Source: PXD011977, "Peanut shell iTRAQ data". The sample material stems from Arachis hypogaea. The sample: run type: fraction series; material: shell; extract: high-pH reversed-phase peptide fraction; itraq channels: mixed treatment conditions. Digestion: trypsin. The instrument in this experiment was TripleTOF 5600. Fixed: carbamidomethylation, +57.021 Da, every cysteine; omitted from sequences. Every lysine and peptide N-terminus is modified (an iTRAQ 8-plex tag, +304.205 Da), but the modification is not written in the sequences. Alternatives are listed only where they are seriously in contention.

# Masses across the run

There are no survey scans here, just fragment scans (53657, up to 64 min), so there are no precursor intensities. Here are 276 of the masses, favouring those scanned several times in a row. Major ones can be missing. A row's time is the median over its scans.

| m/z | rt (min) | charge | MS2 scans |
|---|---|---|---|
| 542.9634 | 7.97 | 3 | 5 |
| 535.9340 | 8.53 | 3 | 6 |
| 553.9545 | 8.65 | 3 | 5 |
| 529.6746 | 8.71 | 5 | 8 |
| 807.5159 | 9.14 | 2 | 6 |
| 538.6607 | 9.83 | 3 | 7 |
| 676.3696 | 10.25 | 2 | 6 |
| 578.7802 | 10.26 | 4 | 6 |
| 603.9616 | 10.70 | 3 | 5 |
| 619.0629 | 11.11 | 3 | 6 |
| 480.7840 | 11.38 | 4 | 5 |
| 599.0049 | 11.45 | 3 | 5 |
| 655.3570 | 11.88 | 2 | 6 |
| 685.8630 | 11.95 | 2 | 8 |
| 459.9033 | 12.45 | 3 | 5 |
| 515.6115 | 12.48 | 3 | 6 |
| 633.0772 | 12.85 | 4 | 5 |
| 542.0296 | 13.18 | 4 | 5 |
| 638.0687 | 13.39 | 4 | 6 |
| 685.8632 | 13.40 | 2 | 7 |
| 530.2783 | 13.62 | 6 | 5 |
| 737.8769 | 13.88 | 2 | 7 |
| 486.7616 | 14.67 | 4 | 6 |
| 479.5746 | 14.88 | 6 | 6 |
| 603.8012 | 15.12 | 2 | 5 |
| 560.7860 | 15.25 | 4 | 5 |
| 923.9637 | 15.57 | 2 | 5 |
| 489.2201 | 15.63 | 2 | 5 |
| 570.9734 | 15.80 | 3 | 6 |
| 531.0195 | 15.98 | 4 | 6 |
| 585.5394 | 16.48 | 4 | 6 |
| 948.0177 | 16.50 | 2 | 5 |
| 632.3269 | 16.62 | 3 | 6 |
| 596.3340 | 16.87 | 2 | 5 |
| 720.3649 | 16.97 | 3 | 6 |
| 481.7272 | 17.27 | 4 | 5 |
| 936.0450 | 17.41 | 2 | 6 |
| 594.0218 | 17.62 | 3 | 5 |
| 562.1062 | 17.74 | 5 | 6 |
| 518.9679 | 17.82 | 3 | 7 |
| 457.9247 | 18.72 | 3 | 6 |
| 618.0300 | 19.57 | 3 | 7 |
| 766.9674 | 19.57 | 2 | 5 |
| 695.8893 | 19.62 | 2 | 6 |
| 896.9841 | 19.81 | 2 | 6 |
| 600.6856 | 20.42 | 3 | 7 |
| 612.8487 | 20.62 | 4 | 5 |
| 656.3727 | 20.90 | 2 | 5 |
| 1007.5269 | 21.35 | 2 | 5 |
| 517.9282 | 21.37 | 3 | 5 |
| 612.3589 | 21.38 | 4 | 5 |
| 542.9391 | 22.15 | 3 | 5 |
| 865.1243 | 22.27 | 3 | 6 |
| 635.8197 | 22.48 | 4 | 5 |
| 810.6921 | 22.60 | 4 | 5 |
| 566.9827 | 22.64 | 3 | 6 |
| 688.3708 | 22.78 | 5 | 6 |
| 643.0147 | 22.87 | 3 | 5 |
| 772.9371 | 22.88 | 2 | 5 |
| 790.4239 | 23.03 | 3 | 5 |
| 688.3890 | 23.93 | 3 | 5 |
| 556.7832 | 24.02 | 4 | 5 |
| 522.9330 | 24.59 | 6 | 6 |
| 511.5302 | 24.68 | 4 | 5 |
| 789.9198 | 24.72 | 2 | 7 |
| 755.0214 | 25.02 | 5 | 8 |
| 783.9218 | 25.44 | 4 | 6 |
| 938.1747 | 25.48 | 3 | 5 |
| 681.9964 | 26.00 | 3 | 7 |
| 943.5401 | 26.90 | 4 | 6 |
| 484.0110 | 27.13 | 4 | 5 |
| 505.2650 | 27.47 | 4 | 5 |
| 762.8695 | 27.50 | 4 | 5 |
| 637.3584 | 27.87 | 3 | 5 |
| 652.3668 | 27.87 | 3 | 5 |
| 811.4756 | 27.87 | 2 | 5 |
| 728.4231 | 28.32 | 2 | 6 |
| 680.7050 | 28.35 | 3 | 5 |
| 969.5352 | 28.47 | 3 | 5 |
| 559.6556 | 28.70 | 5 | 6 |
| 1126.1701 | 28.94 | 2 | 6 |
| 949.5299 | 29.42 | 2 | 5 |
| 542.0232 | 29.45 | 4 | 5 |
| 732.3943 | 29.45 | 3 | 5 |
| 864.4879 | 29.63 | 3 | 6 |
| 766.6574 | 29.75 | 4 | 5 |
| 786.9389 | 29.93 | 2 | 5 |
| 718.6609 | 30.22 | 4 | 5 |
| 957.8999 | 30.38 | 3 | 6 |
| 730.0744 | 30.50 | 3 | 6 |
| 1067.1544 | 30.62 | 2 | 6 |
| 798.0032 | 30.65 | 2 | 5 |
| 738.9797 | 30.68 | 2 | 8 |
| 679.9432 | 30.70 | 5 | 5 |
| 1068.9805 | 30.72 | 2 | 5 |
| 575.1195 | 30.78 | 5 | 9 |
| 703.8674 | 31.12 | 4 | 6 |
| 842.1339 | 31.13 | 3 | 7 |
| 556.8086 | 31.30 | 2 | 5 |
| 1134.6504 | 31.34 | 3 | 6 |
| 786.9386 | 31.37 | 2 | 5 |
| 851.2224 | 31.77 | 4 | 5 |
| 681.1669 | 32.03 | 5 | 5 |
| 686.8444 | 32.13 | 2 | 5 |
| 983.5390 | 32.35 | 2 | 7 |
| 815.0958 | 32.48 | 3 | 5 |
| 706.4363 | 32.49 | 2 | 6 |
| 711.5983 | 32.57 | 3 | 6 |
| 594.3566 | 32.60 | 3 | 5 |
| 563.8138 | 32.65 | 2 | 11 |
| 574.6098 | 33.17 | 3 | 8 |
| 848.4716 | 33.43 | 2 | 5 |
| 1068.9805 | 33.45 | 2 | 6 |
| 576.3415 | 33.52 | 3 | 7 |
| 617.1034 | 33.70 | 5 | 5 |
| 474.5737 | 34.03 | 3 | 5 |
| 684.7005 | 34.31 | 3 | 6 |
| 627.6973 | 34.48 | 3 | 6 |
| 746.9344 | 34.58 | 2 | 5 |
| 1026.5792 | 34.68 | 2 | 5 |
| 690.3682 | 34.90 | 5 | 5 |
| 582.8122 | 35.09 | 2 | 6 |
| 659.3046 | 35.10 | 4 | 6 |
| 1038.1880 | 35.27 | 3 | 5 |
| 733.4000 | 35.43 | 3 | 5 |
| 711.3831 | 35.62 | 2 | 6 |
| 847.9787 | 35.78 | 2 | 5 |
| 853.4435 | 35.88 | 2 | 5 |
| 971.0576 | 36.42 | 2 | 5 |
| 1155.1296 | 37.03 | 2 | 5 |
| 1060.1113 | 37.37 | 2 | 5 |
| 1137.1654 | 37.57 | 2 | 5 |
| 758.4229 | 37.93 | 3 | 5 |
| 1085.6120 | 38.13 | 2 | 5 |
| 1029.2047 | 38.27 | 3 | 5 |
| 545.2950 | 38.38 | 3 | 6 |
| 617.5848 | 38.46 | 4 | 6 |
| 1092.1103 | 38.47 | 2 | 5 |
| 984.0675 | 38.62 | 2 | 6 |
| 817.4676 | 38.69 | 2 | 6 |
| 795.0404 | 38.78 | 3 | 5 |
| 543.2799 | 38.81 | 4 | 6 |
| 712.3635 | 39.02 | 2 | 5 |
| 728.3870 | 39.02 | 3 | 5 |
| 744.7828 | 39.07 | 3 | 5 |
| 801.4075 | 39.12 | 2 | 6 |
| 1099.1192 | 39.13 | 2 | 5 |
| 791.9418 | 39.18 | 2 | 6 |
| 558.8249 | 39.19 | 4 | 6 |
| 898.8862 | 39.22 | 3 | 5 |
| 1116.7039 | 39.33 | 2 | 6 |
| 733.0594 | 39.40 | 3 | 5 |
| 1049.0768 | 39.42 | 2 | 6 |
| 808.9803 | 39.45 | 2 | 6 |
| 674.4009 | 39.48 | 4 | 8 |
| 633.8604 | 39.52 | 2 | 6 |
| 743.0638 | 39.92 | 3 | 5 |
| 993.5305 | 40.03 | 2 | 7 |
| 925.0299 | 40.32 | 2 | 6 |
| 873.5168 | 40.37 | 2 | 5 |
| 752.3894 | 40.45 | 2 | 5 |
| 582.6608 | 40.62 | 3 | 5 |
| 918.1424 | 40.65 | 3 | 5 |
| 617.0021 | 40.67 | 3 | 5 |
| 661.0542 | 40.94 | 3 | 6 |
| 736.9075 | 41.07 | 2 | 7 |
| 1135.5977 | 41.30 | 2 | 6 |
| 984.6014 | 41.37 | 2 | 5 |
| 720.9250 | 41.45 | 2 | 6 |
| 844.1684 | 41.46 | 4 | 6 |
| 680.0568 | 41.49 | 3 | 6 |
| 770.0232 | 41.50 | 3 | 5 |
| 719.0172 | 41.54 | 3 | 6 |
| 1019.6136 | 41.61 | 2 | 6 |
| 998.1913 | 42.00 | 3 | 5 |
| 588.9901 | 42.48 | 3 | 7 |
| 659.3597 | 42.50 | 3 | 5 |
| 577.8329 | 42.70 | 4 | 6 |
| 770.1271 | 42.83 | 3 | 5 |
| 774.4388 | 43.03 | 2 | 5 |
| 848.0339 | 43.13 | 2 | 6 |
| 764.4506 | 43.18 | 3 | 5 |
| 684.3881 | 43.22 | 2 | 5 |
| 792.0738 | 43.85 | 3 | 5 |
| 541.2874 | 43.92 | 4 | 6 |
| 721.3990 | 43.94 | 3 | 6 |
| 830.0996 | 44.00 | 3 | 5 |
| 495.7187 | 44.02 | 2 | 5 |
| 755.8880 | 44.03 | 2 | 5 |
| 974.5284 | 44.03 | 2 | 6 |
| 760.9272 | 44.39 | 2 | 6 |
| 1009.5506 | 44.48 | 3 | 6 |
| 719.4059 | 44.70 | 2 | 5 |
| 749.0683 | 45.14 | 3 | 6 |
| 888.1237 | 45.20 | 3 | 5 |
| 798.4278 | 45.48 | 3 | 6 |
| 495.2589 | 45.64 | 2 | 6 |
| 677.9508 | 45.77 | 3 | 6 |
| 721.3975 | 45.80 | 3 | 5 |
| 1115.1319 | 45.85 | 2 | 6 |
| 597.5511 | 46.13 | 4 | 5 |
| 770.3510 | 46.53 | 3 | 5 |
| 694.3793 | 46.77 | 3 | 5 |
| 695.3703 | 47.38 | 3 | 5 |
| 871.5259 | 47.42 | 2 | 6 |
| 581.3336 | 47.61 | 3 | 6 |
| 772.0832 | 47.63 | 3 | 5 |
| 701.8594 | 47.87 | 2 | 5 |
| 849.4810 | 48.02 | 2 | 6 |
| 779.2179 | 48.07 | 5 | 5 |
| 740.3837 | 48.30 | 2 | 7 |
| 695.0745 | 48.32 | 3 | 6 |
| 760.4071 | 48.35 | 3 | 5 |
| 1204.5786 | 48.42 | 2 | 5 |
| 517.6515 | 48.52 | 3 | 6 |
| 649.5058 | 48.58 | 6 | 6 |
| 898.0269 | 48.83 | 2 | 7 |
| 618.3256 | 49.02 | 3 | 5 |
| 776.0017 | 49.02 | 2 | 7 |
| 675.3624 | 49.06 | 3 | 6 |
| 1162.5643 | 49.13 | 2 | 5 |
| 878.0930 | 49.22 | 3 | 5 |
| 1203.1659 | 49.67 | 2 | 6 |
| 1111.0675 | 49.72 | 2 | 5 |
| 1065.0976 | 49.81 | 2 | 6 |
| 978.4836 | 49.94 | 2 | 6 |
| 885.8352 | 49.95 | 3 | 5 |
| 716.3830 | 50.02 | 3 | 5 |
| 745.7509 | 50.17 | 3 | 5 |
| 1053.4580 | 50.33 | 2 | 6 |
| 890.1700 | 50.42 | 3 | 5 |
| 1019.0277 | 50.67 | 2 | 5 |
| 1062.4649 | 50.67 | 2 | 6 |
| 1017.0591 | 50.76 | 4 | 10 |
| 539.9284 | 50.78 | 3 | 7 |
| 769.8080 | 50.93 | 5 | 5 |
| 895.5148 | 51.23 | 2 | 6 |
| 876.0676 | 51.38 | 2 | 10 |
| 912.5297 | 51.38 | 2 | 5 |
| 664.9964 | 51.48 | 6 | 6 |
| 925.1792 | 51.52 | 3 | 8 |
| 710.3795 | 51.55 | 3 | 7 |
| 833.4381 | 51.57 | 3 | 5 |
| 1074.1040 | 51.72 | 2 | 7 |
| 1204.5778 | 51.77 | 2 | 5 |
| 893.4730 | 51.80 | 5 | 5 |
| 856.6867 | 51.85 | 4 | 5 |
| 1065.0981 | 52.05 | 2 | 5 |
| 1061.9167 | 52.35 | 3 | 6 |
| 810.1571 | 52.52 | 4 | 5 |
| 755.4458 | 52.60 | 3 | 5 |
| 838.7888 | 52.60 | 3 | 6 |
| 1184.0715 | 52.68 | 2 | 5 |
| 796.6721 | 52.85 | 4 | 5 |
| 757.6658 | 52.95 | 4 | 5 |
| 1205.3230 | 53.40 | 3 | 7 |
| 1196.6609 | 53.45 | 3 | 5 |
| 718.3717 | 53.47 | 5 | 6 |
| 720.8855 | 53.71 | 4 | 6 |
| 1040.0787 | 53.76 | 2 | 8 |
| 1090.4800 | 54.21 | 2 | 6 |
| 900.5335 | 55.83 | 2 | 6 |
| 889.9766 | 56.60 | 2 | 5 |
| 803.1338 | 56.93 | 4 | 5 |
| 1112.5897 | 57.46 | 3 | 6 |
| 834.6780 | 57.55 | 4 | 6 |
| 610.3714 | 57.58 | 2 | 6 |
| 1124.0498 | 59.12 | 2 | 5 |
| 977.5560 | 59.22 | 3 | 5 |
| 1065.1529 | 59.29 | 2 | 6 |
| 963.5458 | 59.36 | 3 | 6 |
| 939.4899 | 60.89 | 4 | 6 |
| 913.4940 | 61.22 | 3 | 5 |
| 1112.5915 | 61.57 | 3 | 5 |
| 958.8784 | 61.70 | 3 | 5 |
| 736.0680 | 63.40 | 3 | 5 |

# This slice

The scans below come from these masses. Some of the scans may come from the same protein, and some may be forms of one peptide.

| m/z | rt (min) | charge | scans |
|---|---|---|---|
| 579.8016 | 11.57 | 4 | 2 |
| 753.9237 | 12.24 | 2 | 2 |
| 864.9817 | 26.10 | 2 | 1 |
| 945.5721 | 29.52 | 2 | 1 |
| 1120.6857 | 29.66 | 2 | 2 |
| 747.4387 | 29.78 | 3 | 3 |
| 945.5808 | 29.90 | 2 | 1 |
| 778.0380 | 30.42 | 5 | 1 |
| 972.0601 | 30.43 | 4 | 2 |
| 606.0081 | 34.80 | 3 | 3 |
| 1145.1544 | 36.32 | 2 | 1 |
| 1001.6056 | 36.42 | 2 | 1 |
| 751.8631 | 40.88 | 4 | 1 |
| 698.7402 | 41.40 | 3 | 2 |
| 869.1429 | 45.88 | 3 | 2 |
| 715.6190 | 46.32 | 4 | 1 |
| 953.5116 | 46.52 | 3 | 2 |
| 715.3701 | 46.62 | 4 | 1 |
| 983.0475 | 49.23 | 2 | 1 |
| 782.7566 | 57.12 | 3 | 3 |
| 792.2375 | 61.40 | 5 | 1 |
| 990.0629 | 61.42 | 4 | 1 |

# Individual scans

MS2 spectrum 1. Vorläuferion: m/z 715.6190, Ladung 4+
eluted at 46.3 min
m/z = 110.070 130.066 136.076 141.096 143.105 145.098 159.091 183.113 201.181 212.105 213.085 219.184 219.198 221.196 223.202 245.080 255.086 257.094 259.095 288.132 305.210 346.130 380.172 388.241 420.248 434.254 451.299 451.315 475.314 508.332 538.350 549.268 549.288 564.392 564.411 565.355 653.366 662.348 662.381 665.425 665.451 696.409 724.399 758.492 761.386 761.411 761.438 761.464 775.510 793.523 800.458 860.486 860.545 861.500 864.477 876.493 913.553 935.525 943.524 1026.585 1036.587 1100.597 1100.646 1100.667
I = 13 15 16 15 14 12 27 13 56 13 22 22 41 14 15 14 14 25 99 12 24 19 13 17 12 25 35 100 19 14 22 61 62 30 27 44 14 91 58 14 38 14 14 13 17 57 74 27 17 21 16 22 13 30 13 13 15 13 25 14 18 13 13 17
Rank 1: EDIVVTTEDEEWDSIQTLK with an M+1 precursor - highly likely
Fragment matches:
- immonium W, 159.091
- b1, 434.254
- y1, 451.315
- b2, 549.288
- y2, 564.411
- y3, 665.451
- b4, 761.438
- y4-H2O, 775.510
- y4, 793.523
- b5, 860.486
- b6-H2O, 943.524

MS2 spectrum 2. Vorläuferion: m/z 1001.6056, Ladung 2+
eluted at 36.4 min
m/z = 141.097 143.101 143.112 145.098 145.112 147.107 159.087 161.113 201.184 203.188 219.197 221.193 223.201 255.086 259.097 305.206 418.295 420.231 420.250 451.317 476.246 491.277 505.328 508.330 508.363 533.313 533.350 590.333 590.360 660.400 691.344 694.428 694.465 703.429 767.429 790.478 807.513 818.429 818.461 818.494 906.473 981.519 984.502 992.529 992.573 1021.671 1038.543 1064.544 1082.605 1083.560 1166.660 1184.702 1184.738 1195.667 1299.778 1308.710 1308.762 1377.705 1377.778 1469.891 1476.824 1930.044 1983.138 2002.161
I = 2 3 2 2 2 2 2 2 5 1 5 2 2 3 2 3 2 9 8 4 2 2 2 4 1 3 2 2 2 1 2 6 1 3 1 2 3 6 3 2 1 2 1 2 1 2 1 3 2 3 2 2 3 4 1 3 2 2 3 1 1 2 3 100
Rank 1: DLGLDYTIISVGK - almost certain
Fragment matches:
- cleaved tag, 305.206
- b1, 420.231
- y1, 451.317
- int(YTII), 491.277
- a2, 505.328
- y2, 508.330
- b2, 533.313
- b3, 590.333
- y4, 694.428
- b4, 703.429
- y5-NH3, 790.478
- y5, 807.513
- b5, 818.461
- b6, 981.519
- precursor-H2O 2+, 992.573
- y7, 1021.671
- b7-H2O, 1064.544
- y8, 1184.702
- b8, 1195.667
- b9, 1308.710
- b10-H2O, 1377.778
- b11-H2O, 1476.824

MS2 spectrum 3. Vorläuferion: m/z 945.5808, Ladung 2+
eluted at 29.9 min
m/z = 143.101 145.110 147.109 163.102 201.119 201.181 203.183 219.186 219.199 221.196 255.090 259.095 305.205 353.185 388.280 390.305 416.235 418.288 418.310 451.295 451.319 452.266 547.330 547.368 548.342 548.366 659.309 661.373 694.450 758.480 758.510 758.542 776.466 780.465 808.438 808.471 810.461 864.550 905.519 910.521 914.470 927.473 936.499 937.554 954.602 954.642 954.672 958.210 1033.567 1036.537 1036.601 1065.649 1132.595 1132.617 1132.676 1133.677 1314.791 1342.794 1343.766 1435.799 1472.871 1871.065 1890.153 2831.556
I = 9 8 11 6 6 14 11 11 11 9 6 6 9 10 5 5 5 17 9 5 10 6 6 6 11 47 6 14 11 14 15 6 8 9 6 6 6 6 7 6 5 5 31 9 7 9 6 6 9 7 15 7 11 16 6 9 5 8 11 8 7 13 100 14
Rank 1: IENFQPVPLPK - almost certain
Fragment matches:
- a1, 390.305
- b1, 418.288
- y1, 451.319
- b2, 547.330
- y2, 548.366
- b3, 661.373
- y4, 758.510
- b4, 808.438
- b5, 936.499
- y6, 954.642
- b6, 1033.567
- y7-NH3, 1065.649
- b7, 1132.617
- b9, 1342.794
- y9, 1343.766

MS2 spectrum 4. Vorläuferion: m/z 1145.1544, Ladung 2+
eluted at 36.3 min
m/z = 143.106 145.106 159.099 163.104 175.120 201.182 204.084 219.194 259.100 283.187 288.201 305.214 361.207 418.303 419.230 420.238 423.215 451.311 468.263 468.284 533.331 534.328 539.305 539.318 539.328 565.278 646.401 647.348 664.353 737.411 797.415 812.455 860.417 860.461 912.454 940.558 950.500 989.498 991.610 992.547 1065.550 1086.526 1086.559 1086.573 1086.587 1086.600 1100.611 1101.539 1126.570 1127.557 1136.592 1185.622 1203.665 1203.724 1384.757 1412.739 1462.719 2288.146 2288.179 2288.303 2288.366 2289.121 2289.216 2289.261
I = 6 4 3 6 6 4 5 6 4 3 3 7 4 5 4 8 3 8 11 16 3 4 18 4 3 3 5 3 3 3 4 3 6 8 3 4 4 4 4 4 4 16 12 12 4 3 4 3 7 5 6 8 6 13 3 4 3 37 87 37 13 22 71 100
Rank 1: none found

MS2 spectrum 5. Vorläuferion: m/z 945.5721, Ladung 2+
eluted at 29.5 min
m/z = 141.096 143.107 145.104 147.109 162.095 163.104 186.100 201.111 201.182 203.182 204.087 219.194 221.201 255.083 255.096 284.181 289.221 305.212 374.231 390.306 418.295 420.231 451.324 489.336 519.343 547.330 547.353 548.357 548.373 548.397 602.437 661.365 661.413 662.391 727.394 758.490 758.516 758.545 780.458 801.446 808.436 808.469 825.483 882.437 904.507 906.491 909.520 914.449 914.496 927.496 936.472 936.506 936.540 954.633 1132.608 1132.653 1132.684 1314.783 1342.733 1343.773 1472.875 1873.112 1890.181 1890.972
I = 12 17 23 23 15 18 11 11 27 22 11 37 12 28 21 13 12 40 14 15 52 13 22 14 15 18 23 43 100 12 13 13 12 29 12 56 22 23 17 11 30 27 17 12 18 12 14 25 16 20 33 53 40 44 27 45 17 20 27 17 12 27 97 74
The same precursor as scan 3 and at about the same time. Shared peaks include scan 3's b4, b5, b7, y1, y2, y4, y6 and y9.
Rank 1: IENFQPVPLPK - almost certain
Fragment matches:
- cleaved tag, 305.212
- a1, 390.306
- b1, 418.295
- y1, 451.324
- a2, 519.343
- b2, 547.330
- y2, 548.373
- y4, 758.516
- b4, 808.436
- b5, 936.506
- y6, 954.633
- b7, 1132.608
- y9, 1343.773

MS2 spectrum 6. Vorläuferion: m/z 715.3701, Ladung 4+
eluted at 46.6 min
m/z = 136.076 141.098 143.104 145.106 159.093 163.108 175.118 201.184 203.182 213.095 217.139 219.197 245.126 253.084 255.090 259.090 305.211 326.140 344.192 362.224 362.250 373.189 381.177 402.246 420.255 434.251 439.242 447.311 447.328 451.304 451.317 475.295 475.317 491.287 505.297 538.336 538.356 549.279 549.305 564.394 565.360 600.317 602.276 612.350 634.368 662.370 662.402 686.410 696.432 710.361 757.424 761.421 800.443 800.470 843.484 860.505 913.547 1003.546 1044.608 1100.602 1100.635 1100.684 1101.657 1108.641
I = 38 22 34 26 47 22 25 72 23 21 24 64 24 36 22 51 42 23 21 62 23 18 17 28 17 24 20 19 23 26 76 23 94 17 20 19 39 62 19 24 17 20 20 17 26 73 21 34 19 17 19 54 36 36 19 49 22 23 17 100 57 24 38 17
Rank 1: EDIVVTTEDEEWDSIQTLK - highly likely
Fragment matches:
- immonium W, 159.093
- cleaved tag, 305.211
- b1, 434.251
- y1, 451.317
- b2, 549.279
- y2, 564.394
- a3, 634.368
- b3, 662.370
- b4, 761.421
- b5, 860.505
- b7-H2O, 1044.608
- y7, 1108.641

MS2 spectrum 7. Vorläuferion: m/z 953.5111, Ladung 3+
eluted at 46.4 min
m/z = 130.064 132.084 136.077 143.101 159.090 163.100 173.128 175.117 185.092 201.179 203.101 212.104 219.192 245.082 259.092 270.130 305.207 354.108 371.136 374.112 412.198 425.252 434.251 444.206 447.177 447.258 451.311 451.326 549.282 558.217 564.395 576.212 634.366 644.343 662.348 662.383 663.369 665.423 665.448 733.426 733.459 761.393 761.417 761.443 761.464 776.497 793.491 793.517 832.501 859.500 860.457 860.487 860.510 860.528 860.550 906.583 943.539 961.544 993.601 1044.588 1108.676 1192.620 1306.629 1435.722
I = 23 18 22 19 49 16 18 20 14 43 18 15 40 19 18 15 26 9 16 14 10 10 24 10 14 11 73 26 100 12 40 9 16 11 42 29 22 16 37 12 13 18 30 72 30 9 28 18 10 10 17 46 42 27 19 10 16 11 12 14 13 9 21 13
The same neutral mass as scan 6, in a different charge state and at about the same time. The peaks in common include scan 6's b1, b2, b5, y1 and y2.
Rank 1: EDIVVTTEDEEWDSIQTLK - almost certain
Fragment matches:
- immonium W, 159.090
- b1, 434.251
- int(DSIQ), 444.206
- y1, 451.311
- b2, 549.282
- y2, 564.395
- a3, 634.366
- b3-H2O, 644.343
- y3, 665.448
- b4, 761.443
- y4-NH3, 776.497
- y4, 793.517
- a5, 832.501
- b5, 860.510
- y5, 906.583
- b6-H2O, 943.539
- b6, 961.544
- b7-H2O, 1044.588
- b10, 1435.722

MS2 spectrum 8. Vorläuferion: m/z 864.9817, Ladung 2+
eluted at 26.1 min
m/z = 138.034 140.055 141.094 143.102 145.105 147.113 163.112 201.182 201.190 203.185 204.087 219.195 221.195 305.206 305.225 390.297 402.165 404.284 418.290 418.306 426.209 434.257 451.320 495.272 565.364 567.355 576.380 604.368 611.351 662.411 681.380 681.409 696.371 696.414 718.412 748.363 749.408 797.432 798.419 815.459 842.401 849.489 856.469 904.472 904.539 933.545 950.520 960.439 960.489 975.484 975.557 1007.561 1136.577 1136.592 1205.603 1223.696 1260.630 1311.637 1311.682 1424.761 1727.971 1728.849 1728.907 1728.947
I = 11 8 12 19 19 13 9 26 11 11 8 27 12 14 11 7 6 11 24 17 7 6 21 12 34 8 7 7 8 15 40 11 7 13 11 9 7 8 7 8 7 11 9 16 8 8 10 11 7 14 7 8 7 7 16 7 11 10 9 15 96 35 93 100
Rank 1: LWNTLGECK - highly likely
Fragment matches:
- a1, 390.297
- b1, 418.290
- y1, 451.320
- a2, 576.380
- b2, 604.368
- y2, 611.351
- b3, 718.412
- precursor-NH3 2+, 856.469
- b8-H2O, 1260.630
- y8, 1311.682
- precursor, 1728.947

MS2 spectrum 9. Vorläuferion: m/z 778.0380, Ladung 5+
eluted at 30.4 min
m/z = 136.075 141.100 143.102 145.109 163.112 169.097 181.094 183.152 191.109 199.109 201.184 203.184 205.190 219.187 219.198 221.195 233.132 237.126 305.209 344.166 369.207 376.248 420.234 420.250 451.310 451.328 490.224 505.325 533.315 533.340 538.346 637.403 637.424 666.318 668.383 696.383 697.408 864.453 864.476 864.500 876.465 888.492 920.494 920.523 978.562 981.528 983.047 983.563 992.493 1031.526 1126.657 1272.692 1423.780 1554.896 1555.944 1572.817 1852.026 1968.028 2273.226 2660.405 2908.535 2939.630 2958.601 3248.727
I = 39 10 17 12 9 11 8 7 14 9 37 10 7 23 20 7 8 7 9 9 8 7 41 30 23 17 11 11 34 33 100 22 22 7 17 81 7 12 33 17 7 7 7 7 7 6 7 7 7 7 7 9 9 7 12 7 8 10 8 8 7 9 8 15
Rank 1: DLYPALPLPERPADDKPYVPTYQVSK with an M+1 precursor - highly likely; else DLYPALPLPERPADDKPYVPTYQ(deam)VSK - less likely
Fragment matches under the best match:
- immonium Y, 136.075
- int(PA-CO), 141.100
- int(PA), 169.097
- int(PT-H2O), 181.094
- int(PT), 199.109
- cleaved tag, 305.209
- b1, 420.234
- y1, 451.310
- int(PTYQ), 490.224
- a2, 505.325
- b2, 533.315
- y2, 538.346
- y3, 637.424
- int(PERPAD), 666.318
- a3, 668.383
- b3, 696.383
- b5, 864.476
- b19 3+, 920.523
- y7, 1126.657
- b15, 1968.028
- b18, 2660.405
- y20, 2908.535
- b21-H2O, 2939.630
- b23, 3248.727

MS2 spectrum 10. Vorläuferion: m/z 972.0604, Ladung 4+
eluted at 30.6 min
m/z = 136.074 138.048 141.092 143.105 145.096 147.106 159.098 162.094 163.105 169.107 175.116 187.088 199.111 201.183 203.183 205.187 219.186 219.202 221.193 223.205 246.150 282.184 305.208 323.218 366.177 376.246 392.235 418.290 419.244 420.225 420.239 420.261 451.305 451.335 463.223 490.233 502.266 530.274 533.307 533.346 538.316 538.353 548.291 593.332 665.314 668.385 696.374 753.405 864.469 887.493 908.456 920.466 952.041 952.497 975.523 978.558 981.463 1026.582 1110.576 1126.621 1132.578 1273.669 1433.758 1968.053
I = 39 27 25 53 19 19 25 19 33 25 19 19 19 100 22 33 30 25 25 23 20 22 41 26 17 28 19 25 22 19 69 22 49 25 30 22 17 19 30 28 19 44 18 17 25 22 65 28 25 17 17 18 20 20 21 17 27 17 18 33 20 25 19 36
Rank 1: DLYPALPLPERPADDKPYVPTYQVSK - highly likely
Fragment matches:
- immonium Y, 136.074
- b1, 420.239
- int(PTYQ), 490.233
- y2, 538.353
- a3, 668.385
- b3, 696.374
- b5, 864.469
- b18 3+, 887.493
- b15-H2O 2+, 975.523
- y7, 1126.621
- b15, 1968.053

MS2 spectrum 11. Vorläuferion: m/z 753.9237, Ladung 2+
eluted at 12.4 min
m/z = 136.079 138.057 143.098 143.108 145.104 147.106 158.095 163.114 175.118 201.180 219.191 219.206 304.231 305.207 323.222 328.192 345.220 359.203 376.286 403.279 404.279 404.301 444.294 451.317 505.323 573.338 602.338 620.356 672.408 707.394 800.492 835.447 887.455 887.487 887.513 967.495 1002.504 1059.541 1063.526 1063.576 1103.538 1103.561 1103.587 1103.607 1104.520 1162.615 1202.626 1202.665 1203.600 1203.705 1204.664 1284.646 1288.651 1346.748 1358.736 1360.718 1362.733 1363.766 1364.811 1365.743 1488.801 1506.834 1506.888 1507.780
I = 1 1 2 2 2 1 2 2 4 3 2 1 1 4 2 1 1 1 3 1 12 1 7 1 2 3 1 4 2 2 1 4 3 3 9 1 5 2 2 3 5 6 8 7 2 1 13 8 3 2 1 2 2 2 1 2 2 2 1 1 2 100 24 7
Rank 1: VTDSQVEVAVR - almost certain
Fragment matches:
- y1-NH3, 158.095
- y1, 175.118
- y3-NH3, 328.192
- y3, 345.220
- a1, 376.286
- b1, 404.279
- y4, 444.294
- b2, 505.323
- y5, 573.338
- b3-H2O, 602.338
- b3, 620.356
- y6, 672.408
- b4, 707.394
- b5, 835.447
- y8, 887.487
- y9, 1002.504
- b7, 1063.576
- y10, 1103.561
- b8, 1162.615
- precursor, 1506.834

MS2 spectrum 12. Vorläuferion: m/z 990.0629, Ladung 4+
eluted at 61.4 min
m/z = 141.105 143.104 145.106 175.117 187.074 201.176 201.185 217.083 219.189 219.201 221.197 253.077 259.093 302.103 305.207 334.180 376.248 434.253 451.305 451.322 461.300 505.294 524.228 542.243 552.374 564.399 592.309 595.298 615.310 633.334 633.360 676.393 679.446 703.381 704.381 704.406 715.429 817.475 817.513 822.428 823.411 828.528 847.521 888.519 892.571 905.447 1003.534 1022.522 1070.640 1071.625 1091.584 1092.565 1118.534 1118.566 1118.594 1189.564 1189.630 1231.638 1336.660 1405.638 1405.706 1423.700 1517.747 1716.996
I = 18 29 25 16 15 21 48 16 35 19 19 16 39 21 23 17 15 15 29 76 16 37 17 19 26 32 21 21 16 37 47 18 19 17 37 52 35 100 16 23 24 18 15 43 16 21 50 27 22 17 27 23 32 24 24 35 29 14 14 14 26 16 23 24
Rank 1: EAQAIADDAFSLFISEEVDKVELLYTK - almost certain
Fragment matches:
- b1, 434.253
- y1, 451.322
- b2, 505.294
- y2, 552.374
- b3, 633.360
- a4, 676.393
- b4, 704.381
- y3, 715.429
- b5, 817.475
- y4, 828.528
- b6, 888.519
- b7, 1003.534
- y6, 1070.640
- b8, 1118.566
- b10, 1336.660
- b11-H2O, 1405.706
- b11, 1423.700

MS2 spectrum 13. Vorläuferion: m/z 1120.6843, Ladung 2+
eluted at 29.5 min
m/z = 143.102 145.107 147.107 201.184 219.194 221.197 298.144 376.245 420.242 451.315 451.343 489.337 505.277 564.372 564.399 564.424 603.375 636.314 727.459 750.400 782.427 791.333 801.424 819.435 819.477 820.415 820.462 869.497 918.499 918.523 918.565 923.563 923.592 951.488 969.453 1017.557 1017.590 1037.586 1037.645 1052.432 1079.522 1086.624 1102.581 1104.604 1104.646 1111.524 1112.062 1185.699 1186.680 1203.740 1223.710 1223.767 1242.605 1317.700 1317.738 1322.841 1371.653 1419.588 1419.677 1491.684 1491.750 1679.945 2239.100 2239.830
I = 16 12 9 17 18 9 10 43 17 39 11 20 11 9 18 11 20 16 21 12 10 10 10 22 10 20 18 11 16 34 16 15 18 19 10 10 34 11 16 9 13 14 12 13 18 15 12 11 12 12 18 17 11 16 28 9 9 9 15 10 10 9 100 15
Rank 1: ALNSEVVSVNPVYLK - almost certain
Fragment matches:
- b1, 376.245
- y1, 451.315
- b2, 489.337
- y2, 564.399
- b3, 603.375
- y3, 727.459
- y12 2+, 819.477
- b6, 918.523
- y5, 923.592
- b7, 1017.590
- y6, 1037.645
- b8-H2O, 1086.624
- b8, 1104.604
- b9-H2O, 1185.699
- b9-NH3, 1186.680
- y8, 1223.710
- b10, 1317.738

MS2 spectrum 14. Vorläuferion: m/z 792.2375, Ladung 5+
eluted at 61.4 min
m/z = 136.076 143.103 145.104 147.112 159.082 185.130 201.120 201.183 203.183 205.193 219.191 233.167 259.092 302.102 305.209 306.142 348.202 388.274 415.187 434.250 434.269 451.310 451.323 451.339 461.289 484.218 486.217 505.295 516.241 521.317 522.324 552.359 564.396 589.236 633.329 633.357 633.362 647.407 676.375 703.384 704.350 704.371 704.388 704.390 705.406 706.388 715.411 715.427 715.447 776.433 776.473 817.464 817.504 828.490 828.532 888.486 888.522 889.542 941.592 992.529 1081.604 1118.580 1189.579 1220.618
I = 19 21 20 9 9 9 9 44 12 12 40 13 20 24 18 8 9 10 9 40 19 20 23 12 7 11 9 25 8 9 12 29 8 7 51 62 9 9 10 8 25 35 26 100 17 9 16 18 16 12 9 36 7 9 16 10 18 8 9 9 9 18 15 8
Same neutral mass as scan 12, at another charge and at about the same time. The peaks in common include scan 12's b2, b3, b4, b5, b6, b8, y1 and y3.
Rank 1: EAQAIADDAFSLFISEEVDKVELLYTK - highly likely
Fragment matches:
- immonium Y, 136.076
- cleaved tag, 305.209
- int(AFS), 306.142
- b1, 434.250
- y1, 451.323
- b2, 505.295
- y2, 552.359
- b3, 633.357
- b4, 704.388
- y3, 715.427
- b5, 817.464
- b6, 888.522
- y5, 941.592
- b8, 1118.580
- b9, 1189.579

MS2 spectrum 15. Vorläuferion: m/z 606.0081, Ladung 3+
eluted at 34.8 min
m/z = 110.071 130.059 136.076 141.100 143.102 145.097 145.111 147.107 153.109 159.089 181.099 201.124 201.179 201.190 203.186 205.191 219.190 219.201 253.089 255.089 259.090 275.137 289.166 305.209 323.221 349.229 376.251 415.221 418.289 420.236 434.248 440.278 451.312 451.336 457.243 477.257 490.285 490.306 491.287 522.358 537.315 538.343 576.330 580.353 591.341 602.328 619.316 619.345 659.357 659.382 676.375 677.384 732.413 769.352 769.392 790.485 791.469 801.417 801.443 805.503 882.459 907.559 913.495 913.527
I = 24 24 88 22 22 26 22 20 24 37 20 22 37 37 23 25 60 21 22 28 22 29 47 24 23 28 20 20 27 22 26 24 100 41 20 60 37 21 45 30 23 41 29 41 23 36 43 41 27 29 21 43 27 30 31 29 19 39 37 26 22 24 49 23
Rank 1: unassigned

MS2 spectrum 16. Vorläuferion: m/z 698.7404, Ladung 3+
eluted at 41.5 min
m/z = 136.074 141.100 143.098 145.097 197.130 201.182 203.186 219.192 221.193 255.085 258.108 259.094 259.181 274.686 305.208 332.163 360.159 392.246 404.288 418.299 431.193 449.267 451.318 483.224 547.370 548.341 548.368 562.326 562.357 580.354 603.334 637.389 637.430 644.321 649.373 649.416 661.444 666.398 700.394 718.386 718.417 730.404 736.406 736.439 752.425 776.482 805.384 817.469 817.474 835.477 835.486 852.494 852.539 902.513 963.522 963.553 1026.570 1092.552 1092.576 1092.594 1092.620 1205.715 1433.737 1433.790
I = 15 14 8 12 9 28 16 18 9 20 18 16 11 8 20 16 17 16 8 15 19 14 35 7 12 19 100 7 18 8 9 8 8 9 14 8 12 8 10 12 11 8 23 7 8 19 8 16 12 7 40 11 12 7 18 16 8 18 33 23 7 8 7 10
Rank 1: SGISSVQELLDIPK - almost certain
Fragment matches:
- y2 2+, 274.686
- b1, 392.246
- b2, 449.267
- y1, 451.318
- y2, 548.368
- b3, 562.357
- b4, 649.373
- y3, 661.444
- b5-H2O, 718.417
- b5, 736.406
- y4, 776.482
- b6-H2O, 817.474
- b6, 835.486
- b7, 963.553
- b8, 1092.576
- b11, 1433.790

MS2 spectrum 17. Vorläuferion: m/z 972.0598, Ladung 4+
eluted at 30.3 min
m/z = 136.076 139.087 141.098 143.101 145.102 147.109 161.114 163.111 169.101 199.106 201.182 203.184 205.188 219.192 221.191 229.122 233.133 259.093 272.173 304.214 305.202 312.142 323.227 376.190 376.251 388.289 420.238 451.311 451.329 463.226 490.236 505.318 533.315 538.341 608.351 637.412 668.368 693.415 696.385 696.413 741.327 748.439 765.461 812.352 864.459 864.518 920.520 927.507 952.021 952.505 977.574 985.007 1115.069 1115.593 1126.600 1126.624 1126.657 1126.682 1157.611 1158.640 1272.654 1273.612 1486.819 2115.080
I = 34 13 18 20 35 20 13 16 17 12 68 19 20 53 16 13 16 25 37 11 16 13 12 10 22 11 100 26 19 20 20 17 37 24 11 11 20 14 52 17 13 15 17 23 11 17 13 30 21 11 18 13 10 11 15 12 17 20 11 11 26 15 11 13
The same precursor as scan 10 and at about the same time. The peaks in common include that scan's b1, b3 and y2.
Rank 1: DLYPALPLPERPADDKPYVPTYQVSK - highly likely
Fragment matches:
- immonium Y, 136.076
- b1, 420.238
- y1, 451.311
- b2, 533.315
- y2, 538.341
- y3, 637.412
- b3, 696.385
- y4-NH3, 748.439
- b19 3+, 920.520
- b6, 977.574
- y7, 1126.657
- y15 2+, 1158.640

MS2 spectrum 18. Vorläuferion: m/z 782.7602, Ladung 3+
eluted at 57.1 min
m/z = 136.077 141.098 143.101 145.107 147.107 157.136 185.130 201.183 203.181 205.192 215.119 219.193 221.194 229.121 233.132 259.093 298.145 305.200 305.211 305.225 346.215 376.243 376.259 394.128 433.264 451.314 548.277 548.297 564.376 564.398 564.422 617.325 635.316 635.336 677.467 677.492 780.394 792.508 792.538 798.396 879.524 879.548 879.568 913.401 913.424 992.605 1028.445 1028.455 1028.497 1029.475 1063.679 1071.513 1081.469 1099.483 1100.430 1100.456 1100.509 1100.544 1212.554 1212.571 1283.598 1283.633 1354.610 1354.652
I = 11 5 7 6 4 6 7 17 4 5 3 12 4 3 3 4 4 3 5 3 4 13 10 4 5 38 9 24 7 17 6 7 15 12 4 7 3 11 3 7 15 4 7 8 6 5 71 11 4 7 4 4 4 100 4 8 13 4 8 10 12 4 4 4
Rank 1: AGDSYDDAIAALSDLLK - almost certain
Fragment matches:
- immonium Y, 136.077
- int(AI), 185.130
- cleaved tag, 305.211
- b1, 376.243
- b2, 433.264
- y1, 451.314
- b3, 548.297
- y2, 564.398
- b4-H2O, 617.325
- b4, 635.336
- y3, 677.492
- b5-H2O, 780.394
- y4, 792.508
- b5, 798.396
- y5, 879.548
- b6, 913.424
- b7, 1028.445
- y7, 1063.679
- b8-H2O, 1081.469
- b8, 1099.483
- b9, 1212.571
- b10, 1283.598
- b11, 1354.652

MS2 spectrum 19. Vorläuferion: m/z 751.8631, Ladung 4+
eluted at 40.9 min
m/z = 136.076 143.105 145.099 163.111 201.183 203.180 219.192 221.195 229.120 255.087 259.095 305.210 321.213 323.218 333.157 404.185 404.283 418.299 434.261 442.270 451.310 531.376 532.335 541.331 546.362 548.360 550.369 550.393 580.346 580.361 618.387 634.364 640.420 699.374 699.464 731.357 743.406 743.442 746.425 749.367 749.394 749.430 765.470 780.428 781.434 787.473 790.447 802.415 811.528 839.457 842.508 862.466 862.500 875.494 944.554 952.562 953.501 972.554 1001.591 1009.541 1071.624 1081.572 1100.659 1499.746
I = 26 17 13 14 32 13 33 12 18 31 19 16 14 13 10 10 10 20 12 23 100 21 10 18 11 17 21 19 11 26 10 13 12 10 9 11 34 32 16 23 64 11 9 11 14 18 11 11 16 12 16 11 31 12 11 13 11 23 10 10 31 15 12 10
Rank 1: TVEDIFSSGTGEFDEDEVYEK - highly likely
Fragment matches:
- immonium Y, 136.076
- cleaved tag, 305.210
- y1, 451.310
- y2, 580.361
- b3, 634.364
- y3, 743.406
- b4, 749.394
- y4, 842.508
- b5, 862.466
- y5-H2O, 953.501
- b6, 1009.541

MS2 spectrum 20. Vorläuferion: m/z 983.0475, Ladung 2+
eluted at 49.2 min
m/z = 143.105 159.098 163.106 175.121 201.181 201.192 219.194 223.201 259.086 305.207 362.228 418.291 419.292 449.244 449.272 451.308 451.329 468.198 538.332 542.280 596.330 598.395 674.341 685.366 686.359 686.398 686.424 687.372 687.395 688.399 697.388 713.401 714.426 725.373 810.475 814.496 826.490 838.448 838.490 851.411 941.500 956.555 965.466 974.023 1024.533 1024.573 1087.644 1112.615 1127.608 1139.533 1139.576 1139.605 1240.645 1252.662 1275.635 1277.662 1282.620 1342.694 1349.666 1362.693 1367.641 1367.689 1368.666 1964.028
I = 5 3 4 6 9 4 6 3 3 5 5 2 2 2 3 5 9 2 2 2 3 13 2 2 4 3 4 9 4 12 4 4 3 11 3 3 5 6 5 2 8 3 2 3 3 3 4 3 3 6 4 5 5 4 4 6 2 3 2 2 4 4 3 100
Rank 1: GSFELWDLDFK - almost certain
Fragment matches:
- b1, 362.228
- b2, 449.272
- y1, 451.308
- b3, 596.330
- y2, 598.395
- y8 2+, 685.366
- y3, 713.401
- b4, 725.373
- y4, 826.490
- b5, 838.448
- precursor-H2O 2+, 974.023
- b6, 1024.533
- y6, 1127.608
- b7, 1139.576
- b8, 1252.662
- b9-H2O, 1349.666
- b9, 1367.689

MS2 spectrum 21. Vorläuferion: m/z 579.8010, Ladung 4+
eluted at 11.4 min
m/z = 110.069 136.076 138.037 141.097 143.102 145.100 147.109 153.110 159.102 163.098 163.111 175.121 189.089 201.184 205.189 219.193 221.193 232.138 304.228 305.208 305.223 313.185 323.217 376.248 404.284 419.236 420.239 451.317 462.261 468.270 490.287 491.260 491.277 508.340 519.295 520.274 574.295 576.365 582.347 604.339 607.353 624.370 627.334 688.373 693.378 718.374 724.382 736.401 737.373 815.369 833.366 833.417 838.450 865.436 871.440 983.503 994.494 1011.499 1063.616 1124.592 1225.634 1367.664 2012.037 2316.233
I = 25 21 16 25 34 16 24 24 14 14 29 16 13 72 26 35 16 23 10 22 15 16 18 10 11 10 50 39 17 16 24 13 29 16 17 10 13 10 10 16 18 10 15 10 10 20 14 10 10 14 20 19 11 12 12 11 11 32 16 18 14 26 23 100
Rank 1: YREEELENLRGDGK - almost certain
Fragment matches:
- immonium Y, 136.076
- y1, 451.317
- b1, 468.270
- y2, 508.340
- b2-NH3, 607.353
- b2, 624.370
- b3-NH3, 736.401
- b11-H2O 2+, 838.450
- b4-NH3, 865.436
- a5, 983.503
- b5-NH3, 994.494
- b5, 1011.499
- y7, 1063.616
- b6, 1124.592
- b8, 1367.664
- precursor, 2316.233

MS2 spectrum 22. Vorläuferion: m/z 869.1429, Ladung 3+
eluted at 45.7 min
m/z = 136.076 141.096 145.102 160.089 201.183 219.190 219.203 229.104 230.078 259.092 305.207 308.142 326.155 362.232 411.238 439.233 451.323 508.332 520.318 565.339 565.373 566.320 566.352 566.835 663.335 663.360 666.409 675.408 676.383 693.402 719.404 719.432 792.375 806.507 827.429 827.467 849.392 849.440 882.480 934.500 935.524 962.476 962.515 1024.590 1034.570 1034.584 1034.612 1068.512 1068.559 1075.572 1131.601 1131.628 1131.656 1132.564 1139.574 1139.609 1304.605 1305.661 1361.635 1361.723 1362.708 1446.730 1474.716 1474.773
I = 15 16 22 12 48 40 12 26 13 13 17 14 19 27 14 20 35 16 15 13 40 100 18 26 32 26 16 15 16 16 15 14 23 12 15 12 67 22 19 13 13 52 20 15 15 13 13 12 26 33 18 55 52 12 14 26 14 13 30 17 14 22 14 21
Rank 1: GWDEGILGGDGIPPMLQGGK - almost certain
Fragment matches:
- b1, 362.232
- int(IPPM), 439.233
- y1, 451.323
- y2, 508.332
- a2, 520.318
- y8 2+, 566.320
- b3, 663.335
- y4-H2O, 675.408
- y4-NH3, 676.383
- y4, 693.402
- b4, 792.375
- y5, 806.507
- b5, 849.392
- b6, 962.476
- y7, 1034.584
- b7, 1075.572
- y8, 1131.656
- b8, 1132.564
- b11, 1361.635
- b12, 1474.773

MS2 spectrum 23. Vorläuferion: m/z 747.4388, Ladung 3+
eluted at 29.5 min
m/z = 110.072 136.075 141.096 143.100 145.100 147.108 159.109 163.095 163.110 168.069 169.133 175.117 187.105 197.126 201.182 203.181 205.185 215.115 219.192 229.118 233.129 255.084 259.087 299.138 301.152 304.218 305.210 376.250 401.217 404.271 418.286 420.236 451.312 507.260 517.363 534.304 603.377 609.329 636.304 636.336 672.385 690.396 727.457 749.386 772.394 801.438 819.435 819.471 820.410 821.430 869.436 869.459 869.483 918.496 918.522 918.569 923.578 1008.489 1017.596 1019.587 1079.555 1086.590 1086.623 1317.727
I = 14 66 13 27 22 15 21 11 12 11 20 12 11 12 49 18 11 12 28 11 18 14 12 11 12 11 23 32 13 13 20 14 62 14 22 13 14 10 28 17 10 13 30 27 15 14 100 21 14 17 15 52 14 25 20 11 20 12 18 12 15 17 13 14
Same neutral mass as scan 13, at another charge and at about the same time. Shared peaks include scan 13's b3, b6, b7, b10, y1, y3, y5 and y12 2+.
Rank 1: ALNSEVVSVNPVYLK - almost certain
Fragment matches:
- immonium Y, 136.075
- int(SVN), 301.152
- cleaved tag, 305.210
- b1, 376.250
- y1, 451.312
- b3, 603.377
- b4-H2O, 672.385
- b4, 690.396
- y3, 727.457
- b5-H2O, 801.438
- b5, 819.435
- y12 2+, 819.471
- b6, 918.522
- y5, 923.578
- b7, 1017.596
- b8-H2O, 1086.623
- b10, 1317.727

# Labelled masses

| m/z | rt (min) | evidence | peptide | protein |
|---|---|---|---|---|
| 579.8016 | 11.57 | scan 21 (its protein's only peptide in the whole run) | YREEELENLRGDGK | Lipoxygenase (A0A0D4CI32) (rests on one peptide) |
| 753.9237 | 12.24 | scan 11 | VTDSQVEVAVR | Protein TIC110 (A0A444YBN6) |
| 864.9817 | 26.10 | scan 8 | LWNTLGECK | Uncharacterized protein (A0A444Z0X7) |
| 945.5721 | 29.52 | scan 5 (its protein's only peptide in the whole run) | IENFQPVPLPK | HP domain-containing protein (A0A445CLM5) (rests on one peptide) |
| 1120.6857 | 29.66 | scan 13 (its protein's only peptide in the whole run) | ALNSEVVSVNPVYLK | N-acyl-aliphatic-L-amino acid amidohydrolase (A0A444X3R1) (rests on one peptide) |
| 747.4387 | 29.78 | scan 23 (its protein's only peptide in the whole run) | ALNSEVVSVNPVYLK | N-acyl-aliphatic-L-amino acid amidohydrolase (A0A444X3R1) (rests on one peptide) |
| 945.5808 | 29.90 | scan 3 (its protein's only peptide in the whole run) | IENFQPVPLPK | HP domain-containing protein (A0A445CLM5) (rests on one peptide) |
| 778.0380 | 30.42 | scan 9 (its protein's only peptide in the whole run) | DLYPALPLPERPADDKPYVPTYQVSK with an M+1 precursor | NAD-dependent epimerase/dehydratase domain-containing protein (A0A445DW95) (rests on one peptide) |
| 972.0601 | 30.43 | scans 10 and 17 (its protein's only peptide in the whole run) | DLYPALPLPERPADDKPYVPTYQVSK | NAD-dependent epimerase/dehydratase domain-containing protein (A0A445DW95) (rests on one peptide) |
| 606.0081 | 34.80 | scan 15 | unknown | - |
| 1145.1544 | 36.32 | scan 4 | unknown | - |
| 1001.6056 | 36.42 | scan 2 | DLGLDYTIISVGK | F-ATPase gamma subunit (A0A445DJL9) |
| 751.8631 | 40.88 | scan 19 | TVEDIFSSGTGEFDEDEVYEK | Protein TIC110 (A0A444YBN6) |
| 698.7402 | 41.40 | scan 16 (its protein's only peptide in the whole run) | SGISSVQELLDIPK | RNA helicase (A0A444X7M2) (rests on one peptide) |
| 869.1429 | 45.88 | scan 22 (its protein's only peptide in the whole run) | GWDEGILGGDGIPPMLQGGK | peptidylprolyl isomerase (A0A445DLT6) (rests on one peptide) |
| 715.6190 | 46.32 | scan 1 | EDIVVTTEDEEWDSIQTLK with an M+1 precursor | Protein TIC110 (A0A444YBN6) |
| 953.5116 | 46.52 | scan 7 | EDIVVTTEDEEWDSIQTLK | Protein TIC110 (A0A444YBN6) |
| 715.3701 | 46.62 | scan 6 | EDIVVTTEDEEWDSIQTLK | Protein TIC110 (A0A444YBN6) |
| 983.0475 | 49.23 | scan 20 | GSFELWDLDFK | Carbonic anhydrase (A0A444ZV68) |
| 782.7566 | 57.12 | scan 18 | AGDSYDDAIAALSDLLK | Carbonic anhydrase (A0A444ZV68) |
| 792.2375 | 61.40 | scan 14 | EAQAIADDAFSLFISEEVDKVELLYTK | F-ATPase gamma subunit (A0A445DJL9) |
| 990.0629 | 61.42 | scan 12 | EAQAIADDAFSLFISEEVDKVELLYTK | F-ATPase gamma subunit (A0A445DJL9) |

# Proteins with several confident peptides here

- Scans 1, 6, 7, 11 and 19: 3 peptides of Protein TIC110 (Ahy_B07g087254, A0A444YBN6). These scans cover residues 276-286, 721-739 and 924-944 of its 1067 residues.
- Scans 2, 12 and 14: 2 peptides of F-ATPase gamma subunit (Ahy_A04g021217, A0A445DJL9). These scans cover residues 261-273 and 301-327 of its 475 residues.
- Scans 18 and 20: 2 peptides of Carbonic anhydrase (Ahy_B03g062761, A0A444ZV68). These scans cover residues 25-41 and 262-272 of its 280 residues.